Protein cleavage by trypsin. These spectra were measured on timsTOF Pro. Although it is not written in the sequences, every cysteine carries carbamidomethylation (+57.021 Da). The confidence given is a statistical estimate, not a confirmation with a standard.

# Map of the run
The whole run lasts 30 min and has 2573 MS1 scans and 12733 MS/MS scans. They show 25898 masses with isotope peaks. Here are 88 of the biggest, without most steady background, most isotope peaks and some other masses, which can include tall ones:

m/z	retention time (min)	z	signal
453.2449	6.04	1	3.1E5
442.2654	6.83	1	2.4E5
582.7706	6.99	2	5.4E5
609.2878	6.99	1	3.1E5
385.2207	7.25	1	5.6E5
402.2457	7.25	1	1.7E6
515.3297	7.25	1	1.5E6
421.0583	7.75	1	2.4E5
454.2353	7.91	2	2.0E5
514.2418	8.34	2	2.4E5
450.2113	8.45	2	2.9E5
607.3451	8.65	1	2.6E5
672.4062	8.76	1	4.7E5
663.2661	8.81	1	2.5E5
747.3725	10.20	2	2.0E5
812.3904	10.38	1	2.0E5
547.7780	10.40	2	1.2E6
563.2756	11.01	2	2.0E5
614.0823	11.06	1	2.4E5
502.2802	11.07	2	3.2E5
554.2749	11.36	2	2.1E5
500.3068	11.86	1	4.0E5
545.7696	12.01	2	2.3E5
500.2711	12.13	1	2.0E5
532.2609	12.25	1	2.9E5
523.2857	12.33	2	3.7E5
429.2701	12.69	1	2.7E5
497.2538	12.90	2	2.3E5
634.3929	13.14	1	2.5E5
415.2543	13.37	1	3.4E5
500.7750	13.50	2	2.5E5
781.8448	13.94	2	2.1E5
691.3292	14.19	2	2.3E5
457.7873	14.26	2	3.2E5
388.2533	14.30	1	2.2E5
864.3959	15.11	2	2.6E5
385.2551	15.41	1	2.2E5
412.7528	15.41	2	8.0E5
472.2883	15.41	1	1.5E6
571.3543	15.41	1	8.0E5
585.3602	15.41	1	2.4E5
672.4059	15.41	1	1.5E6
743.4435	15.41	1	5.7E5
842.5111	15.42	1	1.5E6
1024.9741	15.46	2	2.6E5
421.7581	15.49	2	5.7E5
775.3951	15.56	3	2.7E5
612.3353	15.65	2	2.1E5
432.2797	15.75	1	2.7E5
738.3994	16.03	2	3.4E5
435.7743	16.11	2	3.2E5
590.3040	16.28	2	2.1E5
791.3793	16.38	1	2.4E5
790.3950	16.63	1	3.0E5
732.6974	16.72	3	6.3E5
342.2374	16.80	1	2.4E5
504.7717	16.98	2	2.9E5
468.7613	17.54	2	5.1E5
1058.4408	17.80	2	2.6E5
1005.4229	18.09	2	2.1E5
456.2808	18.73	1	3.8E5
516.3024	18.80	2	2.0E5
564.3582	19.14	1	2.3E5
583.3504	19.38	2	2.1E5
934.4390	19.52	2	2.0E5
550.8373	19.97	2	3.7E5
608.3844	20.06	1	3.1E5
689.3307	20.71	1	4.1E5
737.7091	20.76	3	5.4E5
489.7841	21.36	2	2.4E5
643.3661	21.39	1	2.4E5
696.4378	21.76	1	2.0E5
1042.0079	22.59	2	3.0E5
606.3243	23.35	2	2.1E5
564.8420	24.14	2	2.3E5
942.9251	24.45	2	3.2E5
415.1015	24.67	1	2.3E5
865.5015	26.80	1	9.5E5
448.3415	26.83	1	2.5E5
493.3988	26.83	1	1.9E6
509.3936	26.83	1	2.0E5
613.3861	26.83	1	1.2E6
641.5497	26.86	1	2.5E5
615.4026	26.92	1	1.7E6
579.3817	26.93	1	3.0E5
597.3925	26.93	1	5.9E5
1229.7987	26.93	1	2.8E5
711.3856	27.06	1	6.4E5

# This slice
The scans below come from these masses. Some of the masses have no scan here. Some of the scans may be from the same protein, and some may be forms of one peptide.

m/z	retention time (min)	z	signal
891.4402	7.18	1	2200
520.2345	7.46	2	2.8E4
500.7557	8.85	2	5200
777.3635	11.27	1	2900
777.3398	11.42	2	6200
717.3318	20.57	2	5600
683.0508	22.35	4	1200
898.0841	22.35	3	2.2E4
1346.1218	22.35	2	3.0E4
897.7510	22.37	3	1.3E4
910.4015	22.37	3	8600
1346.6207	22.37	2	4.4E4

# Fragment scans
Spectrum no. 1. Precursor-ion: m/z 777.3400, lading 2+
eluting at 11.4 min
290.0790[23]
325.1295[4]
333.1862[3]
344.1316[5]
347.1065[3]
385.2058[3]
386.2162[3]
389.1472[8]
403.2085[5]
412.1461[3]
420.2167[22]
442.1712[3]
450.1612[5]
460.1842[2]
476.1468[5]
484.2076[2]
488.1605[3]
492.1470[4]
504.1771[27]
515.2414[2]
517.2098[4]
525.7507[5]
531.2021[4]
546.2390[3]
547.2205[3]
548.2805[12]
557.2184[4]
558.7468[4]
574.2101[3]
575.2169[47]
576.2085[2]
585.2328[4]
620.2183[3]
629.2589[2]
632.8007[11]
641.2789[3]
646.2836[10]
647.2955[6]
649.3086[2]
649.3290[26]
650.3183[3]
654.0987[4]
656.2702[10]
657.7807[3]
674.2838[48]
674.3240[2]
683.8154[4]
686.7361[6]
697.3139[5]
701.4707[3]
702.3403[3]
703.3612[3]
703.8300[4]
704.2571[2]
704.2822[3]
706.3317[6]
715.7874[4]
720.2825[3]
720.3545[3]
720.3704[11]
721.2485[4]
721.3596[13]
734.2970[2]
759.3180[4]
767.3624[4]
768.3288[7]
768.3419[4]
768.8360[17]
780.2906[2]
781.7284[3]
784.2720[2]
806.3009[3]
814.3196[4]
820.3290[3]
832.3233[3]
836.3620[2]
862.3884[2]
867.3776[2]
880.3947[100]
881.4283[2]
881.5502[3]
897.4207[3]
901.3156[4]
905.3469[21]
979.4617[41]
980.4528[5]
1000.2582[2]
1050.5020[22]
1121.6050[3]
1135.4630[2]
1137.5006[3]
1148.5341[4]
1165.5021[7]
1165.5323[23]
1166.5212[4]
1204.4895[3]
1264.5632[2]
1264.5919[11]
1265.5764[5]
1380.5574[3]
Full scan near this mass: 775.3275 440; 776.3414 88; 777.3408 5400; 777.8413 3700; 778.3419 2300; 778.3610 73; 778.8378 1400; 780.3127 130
Interpretation: CEVDAVCATQSGTR [99%]
Assignments: 880.3947: y(8) | 674.2838: b(6) | 575.2169: b(5) | 979.4617: y(9) | 504.1771: b(4) | 649.3290: y(6) | 290.0790: b(2) | 1165.5323: y(11) | 420.2167: y(4) | 1050.5020: y(10) | 905.3469: b(8) | 768.8360: parent-NH3 2+ | 548.2805: y(5) | 720.3704: y(7) | 1264.5919: y(12) | 632.8007: y(12) 2+ | 646.2836: a(6) | 656.2702: b(6)-H2O | 389.1472: b(3) | 768.3288: parent-H2O 2+ | 697.3139: y(13) 2+ | 525.7507: y(10) 2+ | 702.3403: y(7)-H2O | 333.1862: y(3) | 385.2058: int(VDAV) | 547.2205: a(5) | 862.3884: y(8)-H2O

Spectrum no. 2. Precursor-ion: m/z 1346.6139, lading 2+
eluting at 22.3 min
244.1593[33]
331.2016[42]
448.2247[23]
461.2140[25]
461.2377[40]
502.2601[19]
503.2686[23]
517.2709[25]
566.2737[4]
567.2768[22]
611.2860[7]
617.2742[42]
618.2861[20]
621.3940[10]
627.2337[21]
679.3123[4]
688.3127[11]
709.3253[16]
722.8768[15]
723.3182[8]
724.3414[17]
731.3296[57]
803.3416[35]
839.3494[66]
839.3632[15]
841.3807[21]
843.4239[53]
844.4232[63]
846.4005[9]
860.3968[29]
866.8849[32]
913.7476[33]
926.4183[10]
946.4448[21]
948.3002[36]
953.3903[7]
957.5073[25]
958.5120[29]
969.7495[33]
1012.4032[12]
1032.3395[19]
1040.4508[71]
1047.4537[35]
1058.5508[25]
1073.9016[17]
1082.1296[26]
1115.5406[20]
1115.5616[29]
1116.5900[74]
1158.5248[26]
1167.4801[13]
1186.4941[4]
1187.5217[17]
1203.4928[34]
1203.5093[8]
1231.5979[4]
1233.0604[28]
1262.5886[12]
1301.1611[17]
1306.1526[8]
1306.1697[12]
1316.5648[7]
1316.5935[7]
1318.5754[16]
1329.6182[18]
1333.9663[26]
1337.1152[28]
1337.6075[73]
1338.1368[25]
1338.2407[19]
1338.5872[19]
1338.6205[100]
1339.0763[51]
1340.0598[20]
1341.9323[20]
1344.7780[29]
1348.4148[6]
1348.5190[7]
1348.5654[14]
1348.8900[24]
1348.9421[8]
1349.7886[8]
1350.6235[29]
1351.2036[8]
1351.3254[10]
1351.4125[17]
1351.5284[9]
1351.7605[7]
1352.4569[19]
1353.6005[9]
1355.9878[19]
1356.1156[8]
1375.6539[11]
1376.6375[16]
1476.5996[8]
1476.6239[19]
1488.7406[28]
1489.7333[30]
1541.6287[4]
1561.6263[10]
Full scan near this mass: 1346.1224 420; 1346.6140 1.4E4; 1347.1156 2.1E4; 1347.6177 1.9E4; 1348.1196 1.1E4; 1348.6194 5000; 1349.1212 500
Interpretation: MVFTSSADGGSYICTGTLLNN[+0.9840]GNSPK [85%] or MVFTSSADGGSYICTGTLLN[+0.9840]NGNSPK [10%]
Assignments for the leading candidate: 1337.6075: parent-H2O 2+ | 1040.4508: b(11) | 844.4232: y(8) | 731.3296: y(7) | 331.2016: y(3) | 1203.4928: b(12) | 1489.7333: y(14) | 958.5120: y(9) 13C | 1115.5616: y(11) | 461.2140: b(4)-H2O | 957.5073: y(9) | 1058.5508: y(10) | 502.2601: y(5) | 1476.6239: b(14) | 724.3414: b(7) | 1376.6375: y(13) | 839.3632: b(8) | 953.3903: b(10) | 1316.5935: b(13) | 566.2737: b(5)

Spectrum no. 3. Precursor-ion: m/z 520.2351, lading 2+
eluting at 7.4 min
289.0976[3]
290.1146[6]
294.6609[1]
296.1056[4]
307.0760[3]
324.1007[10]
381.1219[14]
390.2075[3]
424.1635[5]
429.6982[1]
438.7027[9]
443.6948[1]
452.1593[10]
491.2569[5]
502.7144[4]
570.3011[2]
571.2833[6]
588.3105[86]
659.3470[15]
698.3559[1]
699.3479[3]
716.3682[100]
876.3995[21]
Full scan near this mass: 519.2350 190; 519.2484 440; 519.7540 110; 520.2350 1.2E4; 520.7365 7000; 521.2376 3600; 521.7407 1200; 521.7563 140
Interpretation: YCGAPTSQR [99%]
Assignments: 716.3682: y(7) | 588.3105: y(5) | 876.3995: y(8) | 659.3470: y(6) | 381.1219: b(3) | 324.1007: b(2) | 452.1593: b(4) | 438.7027: y(8) 2+ | 571.2833: y(5)-NH3 | 424.1635: a(4) | 491.2569: y(4) | 296.1056: a(2) | 289.0976: int(CGA) | 390.2075: y(3) | 699.3479: y(7)-NH3 | 570.3011: y(5)-H2O | 698.3559: y(7)-H2O | 429.6982: y(8)-H2O 2+ | 294.6609: y(5) 2+

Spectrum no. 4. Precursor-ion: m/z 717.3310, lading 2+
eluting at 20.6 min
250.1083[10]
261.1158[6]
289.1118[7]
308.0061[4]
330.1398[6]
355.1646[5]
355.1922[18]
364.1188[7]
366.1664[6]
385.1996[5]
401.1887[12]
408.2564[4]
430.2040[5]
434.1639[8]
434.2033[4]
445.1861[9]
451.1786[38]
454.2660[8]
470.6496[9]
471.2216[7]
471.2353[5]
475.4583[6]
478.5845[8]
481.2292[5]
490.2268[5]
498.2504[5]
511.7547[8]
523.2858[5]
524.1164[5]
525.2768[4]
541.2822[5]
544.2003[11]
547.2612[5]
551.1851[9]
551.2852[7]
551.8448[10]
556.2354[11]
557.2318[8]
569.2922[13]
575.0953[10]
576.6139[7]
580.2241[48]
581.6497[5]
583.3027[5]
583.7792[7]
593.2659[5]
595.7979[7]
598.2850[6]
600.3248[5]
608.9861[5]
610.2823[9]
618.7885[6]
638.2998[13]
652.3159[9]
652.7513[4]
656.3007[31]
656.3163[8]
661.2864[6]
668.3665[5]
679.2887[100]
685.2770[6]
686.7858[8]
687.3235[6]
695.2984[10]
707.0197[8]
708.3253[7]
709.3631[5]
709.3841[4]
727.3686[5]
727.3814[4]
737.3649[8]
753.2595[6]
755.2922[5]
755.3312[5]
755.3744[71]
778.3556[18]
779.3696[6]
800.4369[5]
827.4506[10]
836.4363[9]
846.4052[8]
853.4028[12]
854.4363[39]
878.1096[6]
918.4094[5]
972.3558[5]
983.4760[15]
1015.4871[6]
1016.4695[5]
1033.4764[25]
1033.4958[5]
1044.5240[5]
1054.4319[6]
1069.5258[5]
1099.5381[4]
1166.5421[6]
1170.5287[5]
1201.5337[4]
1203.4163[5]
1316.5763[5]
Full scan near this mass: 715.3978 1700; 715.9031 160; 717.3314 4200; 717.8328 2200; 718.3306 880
Interpretation: VDWPSAVVEGGSSGS [90%]
Assignments: 679.2887: y(8) | 755.3744: b(7) | 580.2241: y(7) | 854.4363: b(8) | 451.1786: y(6) | 656.3007: b(6) | 1033.4764: y(12) | 778.3556: y(9) | 983.4760: b(9) | 638.2998: b(6)-H2O | 401.1887: b(3) | 250.1083: y(3) | 836.4363: b(8)-H2O | 454.2660: int(PSAVV) | 737.3649: b(7)-H2O | 289.1118: int(GGSS) | 708.3253: parent-H2O 2+ | 1166.5421: b(12)-H2O | 661.2864: y(8)-H2O | 1015.4871: y(12)-H2O | 1316.5763: y(14)-H2O | 918.4094: y(11)-H2O | 1201.5337: y(13)-H2O | 727.3814: a(7)

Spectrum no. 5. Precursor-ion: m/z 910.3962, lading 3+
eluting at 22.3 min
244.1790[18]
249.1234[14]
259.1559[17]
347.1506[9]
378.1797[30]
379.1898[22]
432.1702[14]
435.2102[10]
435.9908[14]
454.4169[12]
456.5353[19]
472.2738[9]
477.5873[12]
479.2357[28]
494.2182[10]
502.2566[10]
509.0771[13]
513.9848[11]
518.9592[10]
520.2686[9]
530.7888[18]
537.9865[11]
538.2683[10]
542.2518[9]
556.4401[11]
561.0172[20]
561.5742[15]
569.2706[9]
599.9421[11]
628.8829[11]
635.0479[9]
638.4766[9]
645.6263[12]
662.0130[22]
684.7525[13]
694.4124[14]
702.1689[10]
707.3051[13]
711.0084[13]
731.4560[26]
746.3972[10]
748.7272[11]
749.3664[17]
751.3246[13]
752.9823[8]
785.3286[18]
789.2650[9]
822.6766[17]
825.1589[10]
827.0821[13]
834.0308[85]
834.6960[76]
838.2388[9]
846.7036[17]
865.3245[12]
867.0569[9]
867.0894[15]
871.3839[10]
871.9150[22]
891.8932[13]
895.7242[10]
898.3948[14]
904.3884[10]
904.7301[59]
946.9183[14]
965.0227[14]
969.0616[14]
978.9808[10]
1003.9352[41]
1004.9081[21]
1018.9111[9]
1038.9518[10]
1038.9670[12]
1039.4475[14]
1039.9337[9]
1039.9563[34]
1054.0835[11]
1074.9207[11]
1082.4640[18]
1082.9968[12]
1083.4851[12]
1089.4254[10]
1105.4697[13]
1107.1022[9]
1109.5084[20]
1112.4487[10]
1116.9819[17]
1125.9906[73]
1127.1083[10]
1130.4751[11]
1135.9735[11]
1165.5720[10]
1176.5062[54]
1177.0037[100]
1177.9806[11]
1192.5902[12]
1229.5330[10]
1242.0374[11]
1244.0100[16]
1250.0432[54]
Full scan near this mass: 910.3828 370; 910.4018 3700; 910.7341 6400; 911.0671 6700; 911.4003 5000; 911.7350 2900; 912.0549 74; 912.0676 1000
Interpretation: no peptide assigned

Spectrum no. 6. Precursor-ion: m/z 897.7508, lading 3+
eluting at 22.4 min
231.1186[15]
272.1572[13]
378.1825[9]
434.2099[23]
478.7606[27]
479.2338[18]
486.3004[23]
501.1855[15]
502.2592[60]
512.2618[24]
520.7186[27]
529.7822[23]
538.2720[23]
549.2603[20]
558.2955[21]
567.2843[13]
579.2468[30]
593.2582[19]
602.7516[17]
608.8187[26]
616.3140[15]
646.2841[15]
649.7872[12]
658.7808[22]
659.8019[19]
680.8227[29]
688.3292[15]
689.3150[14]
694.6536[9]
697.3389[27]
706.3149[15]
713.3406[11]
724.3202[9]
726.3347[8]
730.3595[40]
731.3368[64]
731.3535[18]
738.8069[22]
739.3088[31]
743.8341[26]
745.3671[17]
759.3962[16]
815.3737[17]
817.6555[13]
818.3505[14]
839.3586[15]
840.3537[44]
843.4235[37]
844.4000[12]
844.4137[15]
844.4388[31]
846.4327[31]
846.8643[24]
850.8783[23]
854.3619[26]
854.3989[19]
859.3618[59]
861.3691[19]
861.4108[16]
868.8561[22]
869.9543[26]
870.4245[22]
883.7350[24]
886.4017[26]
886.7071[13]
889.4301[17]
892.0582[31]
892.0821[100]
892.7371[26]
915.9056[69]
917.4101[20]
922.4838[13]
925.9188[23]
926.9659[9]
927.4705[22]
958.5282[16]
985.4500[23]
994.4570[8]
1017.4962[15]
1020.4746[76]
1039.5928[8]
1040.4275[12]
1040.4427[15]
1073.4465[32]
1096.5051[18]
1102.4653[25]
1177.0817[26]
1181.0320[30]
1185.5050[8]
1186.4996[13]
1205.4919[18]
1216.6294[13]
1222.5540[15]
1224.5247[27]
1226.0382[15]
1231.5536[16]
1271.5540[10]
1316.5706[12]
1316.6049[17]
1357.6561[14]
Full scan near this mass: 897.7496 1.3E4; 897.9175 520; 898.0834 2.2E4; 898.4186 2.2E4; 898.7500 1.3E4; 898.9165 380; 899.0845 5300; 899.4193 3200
Compared with scan 2, this peptide measures about 0.98 Da lighter. The peaks in common include that scan's b(8), b(11), b(13) and y(5). Moved by the same mass: scan 2's y(7) to 730.3595, y(8) to 843.4235.
Interpretation: MVFTSSADGGSYICTGTLLNNGNSPK [90%]
Assignments: 892.0821: parent-NH3 3+ | 502.2592: y(5) | 730.3595: y(7) | 843.4235: y(8) | 478.7606: y(9) 2+ | 479.2338: b(4) | 889.4301: y(17)-H2O 2+ | 861.4108: y(16)-NH3 2+ | 231.1186: b(2) | 616.3140: y(6) | 688.3292: y(13) 2+ | 1040.4427: b(11) | 1222.5540: y(24)-NH3 2+ | 706.3149: b(7)-H2O | 839.3586: b(8) | 1357.6561: y(13)-H2O | 1316.5706: b(13) | 378.1825: b(3) | 724.3202: b(7) | 1185.5050: b(12)-H2O

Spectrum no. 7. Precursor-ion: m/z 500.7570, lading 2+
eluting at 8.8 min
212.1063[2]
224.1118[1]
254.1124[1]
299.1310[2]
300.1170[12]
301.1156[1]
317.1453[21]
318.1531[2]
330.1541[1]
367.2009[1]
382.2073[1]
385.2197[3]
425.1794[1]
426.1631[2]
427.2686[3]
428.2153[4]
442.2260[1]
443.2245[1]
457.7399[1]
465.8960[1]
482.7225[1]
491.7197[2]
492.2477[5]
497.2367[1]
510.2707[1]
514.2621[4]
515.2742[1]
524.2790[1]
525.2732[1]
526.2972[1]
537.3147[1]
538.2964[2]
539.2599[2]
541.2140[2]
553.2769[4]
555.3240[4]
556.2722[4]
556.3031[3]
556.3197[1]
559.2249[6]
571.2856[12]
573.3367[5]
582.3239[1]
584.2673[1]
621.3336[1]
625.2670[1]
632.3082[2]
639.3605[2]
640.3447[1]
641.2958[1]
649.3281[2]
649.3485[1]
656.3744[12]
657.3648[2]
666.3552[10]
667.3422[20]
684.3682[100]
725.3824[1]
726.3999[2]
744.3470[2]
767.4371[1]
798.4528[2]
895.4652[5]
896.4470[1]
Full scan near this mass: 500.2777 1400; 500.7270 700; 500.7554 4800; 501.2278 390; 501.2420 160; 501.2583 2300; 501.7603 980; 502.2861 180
Interpretation: unknown

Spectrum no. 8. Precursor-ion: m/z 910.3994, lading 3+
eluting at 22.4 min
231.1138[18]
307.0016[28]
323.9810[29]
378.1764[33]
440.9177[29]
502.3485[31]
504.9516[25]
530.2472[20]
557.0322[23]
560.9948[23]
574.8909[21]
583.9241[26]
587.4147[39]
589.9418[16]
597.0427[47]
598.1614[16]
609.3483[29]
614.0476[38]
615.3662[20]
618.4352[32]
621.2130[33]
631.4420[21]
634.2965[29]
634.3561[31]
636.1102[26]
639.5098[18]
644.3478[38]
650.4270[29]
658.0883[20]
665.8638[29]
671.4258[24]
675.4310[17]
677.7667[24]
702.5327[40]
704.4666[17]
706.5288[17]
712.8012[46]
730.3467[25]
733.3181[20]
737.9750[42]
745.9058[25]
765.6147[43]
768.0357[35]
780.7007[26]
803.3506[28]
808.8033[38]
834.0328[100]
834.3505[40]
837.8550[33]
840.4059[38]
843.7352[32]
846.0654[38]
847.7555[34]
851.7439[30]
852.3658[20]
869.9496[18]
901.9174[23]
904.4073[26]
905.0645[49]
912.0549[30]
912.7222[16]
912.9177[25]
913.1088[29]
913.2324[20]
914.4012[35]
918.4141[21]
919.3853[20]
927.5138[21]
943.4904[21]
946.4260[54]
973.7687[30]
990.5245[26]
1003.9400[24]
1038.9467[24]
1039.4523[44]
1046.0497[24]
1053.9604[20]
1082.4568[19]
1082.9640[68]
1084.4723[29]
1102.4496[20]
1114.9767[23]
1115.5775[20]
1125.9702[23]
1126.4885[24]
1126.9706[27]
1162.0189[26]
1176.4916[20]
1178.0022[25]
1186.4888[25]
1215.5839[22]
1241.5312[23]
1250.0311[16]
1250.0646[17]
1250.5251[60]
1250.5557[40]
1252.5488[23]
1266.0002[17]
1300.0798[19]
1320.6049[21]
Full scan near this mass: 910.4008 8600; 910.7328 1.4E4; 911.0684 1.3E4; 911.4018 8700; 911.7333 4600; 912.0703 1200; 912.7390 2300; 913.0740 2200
Interpretation: MVFTSSADGGSYICTGTLLNNGNSPK with a calcium ion in place of two protons (+37.947 Da) (unlocalised) [40%]
Assignments: 1039.4523: y(20) 2+ 13C | 378.1764: b(3) | 730.3467: y(7) | 1038.9467: y(20) 2+ | 1241.5312: y(24)-NH3 2+ | 1125.9702: y(22) 2+ | 918.4141: y(18)-NH3 2+ | 1176.4916: y(23) 2+ | 1082.4568: y(21) 2+ | 231.1138: b(2) | 1250.0311: y(24) 2+

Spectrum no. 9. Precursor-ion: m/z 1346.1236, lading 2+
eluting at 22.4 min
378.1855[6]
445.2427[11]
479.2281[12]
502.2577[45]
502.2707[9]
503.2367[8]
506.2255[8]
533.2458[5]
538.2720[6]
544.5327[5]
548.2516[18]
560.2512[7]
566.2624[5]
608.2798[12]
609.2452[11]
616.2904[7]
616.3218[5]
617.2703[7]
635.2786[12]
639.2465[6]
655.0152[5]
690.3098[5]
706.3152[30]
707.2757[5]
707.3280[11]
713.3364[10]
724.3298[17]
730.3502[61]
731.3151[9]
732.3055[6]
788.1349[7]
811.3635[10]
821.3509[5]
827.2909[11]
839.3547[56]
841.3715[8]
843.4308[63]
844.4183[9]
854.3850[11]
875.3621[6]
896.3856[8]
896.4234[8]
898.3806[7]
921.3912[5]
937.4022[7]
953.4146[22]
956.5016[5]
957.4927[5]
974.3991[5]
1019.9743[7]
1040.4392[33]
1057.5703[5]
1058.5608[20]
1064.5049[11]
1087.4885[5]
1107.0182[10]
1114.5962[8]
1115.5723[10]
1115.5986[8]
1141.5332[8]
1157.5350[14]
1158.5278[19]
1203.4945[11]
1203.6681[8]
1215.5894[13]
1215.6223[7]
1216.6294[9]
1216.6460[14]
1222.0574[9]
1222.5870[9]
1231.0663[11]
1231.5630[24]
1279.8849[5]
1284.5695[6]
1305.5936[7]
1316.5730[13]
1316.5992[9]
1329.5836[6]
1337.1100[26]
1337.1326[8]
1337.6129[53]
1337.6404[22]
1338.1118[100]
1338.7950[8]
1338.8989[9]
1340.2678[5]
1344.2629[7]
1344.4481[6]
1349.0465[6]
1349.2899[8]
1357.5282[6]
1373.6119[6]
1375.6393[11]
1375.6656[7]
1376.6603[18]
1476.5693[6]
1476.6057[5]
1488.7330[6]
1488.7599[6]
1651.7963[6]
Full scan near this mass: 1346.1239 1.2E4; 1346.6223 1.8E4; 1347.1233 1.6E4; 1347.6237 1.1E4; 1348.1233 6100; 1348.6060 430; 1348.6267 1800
The same neutral mass as scan 6, in a different charge state and at about the same time. Recurring here: that scan's b(4), b(7), b(8), b(11), b(13), y(5), y(7) and y(8).
Interpretation: MVFTSSADGGSYICTGTLLNNGNSPK [99%]
Assignments: 1338.1118: parent-NH3 2+ 13C | 843.4308: y(8) | 730.3502: y(7) | 839.3547: b(8) | 1337.6129: parent-NH3 2+ | 502.2577: y(5) | 1040.4392: b(11) | 706.3152: b(7)-H2O | 1337.1100: parent-H2O 2+ | 1231.5630: y(24) 2+ 13C | 953.4146: b(10) | 548.2516: b(5)-H2O | 724.3298: b(7) | 1157.5350: y(23) 2+ | 1316.5730: b(13) | 479.2281: b(4) | 635.2786: b(6)-H2O | 1203.4945: b(12) | 1231.0663: y(24) 2+ | 445.2427: y(4) | 811.3635: a(8) | 1107.0182: y(22) 2+ | 1216.6294: y(12) 13C | 1222.0574: y(24)-H2O 2+ | 1115.5986: y(11) 13C | 1114.5962: y(11) | 896.3856: b(9) | 1215.6223: y(12) | 1019.9743: y(20) 2+ | 1375.6656: y(13) | 378.1855: b(3) | 1651.7963: y(15) | 538.2720: a(5) | 1488.7599: y(14) | 566.2624: b(5) | 821.3509: b(8)-H2O | 956.5016: y(9) | 1476.6057: b(14) | 1057.5703: y(10)

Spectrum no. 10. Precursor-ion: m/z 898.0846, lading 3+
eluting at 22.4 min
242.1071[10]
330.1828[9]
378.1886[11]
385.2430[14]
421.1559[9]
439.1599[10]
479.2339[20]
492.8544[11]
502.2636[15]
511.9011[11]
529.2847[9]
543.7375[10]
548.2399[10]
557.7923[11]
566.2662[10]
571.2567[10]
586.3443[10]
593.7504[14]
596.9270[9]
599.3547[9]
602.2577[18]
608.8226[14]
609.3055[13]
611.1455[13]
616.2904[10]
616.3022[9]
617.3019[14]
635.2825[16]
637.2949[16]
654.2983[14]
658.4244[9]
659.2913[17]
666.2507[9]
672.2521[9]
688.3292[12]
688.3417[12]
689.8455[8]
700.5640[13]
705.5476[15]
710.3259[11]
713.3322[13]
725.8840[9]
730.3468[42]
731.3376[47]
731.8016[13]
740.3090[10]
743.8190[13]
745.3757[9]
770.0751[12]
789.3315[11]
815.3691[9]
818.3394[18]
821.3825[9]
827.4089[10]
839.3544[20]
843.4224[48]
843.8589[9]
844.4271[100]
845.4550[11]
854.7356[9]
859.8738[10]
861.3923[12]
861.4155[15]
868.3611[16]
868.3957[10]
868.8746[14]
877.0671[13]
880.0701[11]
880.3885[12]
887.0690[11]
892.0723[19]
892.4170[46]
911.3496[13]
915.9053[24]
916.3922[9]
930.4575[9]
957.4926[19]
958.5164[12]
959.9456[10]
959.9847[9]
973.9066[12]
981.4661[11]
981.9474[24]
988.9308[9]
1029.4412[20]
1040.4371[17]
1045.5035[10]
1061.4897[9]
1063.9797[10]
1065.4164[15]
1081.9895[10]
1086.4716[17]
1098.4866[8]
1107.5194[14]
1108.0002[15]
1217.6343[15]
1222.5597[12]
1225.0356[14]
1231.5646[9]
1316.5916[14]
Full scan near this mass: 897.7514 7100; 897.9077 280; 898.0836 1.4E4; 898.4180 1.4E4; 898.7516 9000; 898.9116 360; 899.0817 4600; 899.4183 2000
The same neutral mass as scan 2, at another charge and at about the same time. Recurring here: scan 2's b(5), b(8), b(11), b(13), y(5), y(7), y(8) and y(9).
Interpretation: MVFTSSADGGSYICTGTLLNN[+0.9840]GNSPK [60%] or MVFTSSADGGSYICTGTLLNNGNSPK with an M+1 precursor [20%] or MVFTSSADGGSYICTGTLLN[+0.9840]NGNSPK [15%]
Assignments for the leading candidate: 844.4271: y(8) | 731.3376: y(7) | 892.4170: parent-NH3 3+ | 839.3544: b(8) | 479.2339: b(4) | 957.4926: y(9) | 892.0723: parent-H2O 3+ | 1040.4371: b(11) | 635.2825: b(6)-H2O | 502.2636: y(5) | 861.4155: y(16)-H2O 2+ | 608.8226: y(12) 2+ | 1107.5194: y(22) 2+ | 1316.5916: b(13) | 385.2430: int(GTLL) | 713.3322: y(7)-H2O | 1222.5597: y(24)-H2O 2+ | 378.1886: b(3) | 566.2662: b(5) | 1063.9797: y(21) 2+ | 821.3825: y(24) 3+ | 1231.5646: y(24) 2+ | 745.3757: y(14) 2+ | 1098.4866: y(22)-H2O 2+

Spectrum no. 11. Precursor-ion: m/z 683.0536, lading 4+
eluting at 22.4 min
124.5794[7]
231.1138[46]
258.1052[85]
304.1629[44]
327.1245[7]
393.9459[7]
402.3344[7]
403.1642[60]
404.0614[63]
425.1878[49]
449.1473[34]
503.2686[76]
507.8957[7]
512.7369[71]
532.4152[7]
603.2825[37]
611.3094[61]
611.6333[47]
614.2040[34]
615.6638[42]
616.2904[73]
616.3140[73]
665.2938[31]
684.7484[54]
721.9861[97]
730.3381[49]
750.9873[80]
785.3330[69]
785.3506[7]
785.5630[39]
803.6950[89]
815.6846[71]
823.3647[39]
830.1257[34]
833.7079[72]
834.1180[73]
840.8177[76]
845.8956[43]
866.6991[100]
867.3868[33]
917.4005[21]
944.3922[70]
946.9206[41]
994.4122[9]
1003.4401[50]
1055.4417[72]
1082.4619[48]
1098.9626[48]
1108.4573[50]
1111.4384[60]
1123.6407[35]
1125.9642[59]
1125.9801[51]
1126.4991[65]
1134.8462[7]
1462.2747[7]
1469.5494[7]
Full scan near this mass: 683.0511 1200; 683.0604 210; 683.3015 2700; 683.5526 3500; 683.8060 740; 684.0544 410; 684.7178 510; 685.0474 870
Interpretation: MVFTSSADGGSYICTGTLLNNGNSPK with a calcium ion in place of two protons (+37.947 Da) (unlocalised) [40%]
Assignments: 616.3140: y(6) | 1125.9801: y(22) 2+ | 1003.4401: y(19) 2+ | 730.3381: y(7) | 1082.4619: y(21) 2+ | 231.1138: b(2) | 994.4122: y(19)-H2O 2+

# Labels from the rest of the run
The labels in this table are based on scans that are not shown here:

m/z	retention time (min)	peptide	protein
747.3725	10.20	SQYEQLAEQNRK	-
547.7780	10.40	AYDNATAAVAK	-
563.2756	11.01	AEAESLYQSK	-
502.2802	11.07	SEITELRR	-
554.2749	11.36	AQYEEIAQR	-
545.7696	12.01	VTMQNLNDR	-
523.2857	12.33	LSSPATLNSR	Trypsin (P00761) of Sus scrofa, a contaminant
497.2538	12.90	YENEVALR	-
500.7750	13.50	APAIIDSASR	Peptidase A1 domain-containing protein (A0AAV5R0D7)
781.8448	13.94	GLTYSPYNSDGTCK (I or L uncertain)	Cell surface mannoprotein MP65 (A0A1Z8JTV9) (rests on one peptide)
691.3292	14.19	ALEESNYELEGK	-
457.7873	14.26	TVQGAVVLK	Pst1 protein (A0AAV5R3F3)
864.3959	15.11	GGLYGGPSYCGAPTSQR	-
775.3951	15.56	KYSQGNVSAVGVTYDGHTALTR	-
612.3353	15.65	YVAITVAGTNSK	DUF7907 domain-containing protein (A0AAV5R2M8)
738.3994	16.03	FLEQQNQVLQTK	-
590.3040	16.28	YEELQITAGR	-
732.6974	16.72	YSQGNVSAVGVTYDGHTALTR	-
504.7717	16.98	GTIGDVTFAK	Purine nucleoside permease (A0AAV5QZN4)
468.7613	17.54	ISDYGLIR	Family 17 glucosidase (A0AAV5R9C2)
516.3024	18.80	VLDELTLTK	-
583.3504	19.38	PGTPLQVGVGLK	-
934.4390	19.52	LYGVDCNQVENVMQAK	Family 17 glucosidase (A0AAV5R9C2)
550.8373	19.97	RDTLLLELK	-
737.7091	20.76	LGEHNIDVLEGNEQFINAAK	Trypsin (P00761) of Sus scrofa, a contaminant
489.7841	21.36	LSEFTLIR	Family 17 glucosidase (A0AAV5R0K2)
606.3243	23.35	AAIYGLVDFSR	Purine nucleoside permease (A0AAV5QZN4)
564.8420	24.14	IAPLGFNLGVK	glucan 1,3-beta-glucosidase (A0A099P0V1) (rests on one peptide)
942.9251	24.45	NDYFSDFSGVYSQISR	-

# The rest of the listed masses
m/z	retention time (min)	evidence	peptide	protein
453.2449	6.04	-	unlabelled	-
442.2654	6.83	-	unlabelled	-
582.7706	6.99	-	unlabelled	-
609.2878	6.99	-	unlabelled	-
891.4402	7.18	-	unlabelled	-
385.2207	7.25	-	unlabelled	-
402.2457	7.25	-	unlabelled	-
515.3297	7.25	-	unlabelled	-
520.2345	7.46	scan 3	YCGAPTSQR	-
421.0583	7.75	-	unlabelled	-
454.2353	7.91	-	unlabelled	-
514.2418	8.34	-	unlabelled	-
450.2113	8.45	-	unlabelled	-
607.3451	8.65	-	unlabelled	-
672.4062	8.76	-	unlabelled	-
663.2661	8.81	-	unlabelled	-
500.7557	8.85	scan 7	unlabelled	-
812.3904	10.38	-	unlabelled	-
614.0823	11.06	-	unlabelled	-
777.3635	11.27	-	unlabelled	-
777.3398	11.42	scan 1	CEVDAVCATQSGTR	-
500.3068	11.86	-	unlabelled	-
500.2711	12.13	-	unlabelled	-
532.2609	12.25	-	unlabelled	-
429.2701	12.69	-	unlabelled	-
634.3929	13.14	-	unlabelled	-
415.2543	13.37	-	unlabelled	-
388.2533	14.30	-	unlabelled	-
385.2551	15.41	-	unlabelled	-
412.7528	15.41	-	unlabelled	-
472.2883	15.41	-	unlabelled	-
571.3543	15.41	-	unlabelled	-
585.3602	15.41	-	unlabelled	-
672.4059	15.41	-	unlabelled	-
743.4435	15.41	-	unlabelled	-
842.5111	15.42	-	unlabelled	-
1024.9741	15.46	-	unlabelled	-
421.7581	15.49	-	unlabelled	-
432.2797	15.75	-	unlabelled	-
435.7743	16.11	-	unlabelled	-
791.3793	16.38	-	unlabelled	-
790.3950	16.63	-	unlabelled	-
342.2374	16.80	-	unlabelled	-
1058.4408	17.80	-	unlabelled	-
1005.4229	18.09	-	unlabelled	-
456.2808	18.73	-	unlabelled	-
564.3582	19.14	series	likely a PEG-type polymer or detergent, one of a series 44.026 Da apart in neutral mass	-
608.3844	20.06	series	likely a PEG-type polymer or detergent, one of a series 44.026 Da apart in neutral mass	-
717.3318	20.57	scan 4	VDWPSAVVEGGSSGS	-
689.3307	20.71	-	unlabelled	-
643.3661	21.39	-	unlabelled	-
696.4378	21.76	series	likely a PEG-type polymer or detergent, one of a series 44.026 Da apart in neutral mass	-
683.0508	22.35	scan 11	MVFTSSADGGSYICTGTLLNNGNSPK and a calcium ion in place of two protons (+37.947 Da), position not fixed by the fragments (only a guess)	-
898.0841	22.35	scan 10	MVFTSSADGGSYICTGTLLNN[+0.9840]GNSPK (modification uncertain)	-
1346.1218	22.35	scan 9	MVFTSSADGGSYICTGTLLNNGNSPK	-
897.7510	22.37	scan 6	MVFTSSADGGSYICTGTLLNNGNSPK	-
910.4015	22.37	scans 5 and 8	MVFTSSADGGSYICTGTLLNNGNSPK with a calcium ion in place of two protons (+37.947 Da) (unlocalised) (only a guess)	-
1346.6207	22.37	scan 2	MVFTSSADGGSYICTGTLLNN[+0.9840]GNSPK (site uncertain)	-
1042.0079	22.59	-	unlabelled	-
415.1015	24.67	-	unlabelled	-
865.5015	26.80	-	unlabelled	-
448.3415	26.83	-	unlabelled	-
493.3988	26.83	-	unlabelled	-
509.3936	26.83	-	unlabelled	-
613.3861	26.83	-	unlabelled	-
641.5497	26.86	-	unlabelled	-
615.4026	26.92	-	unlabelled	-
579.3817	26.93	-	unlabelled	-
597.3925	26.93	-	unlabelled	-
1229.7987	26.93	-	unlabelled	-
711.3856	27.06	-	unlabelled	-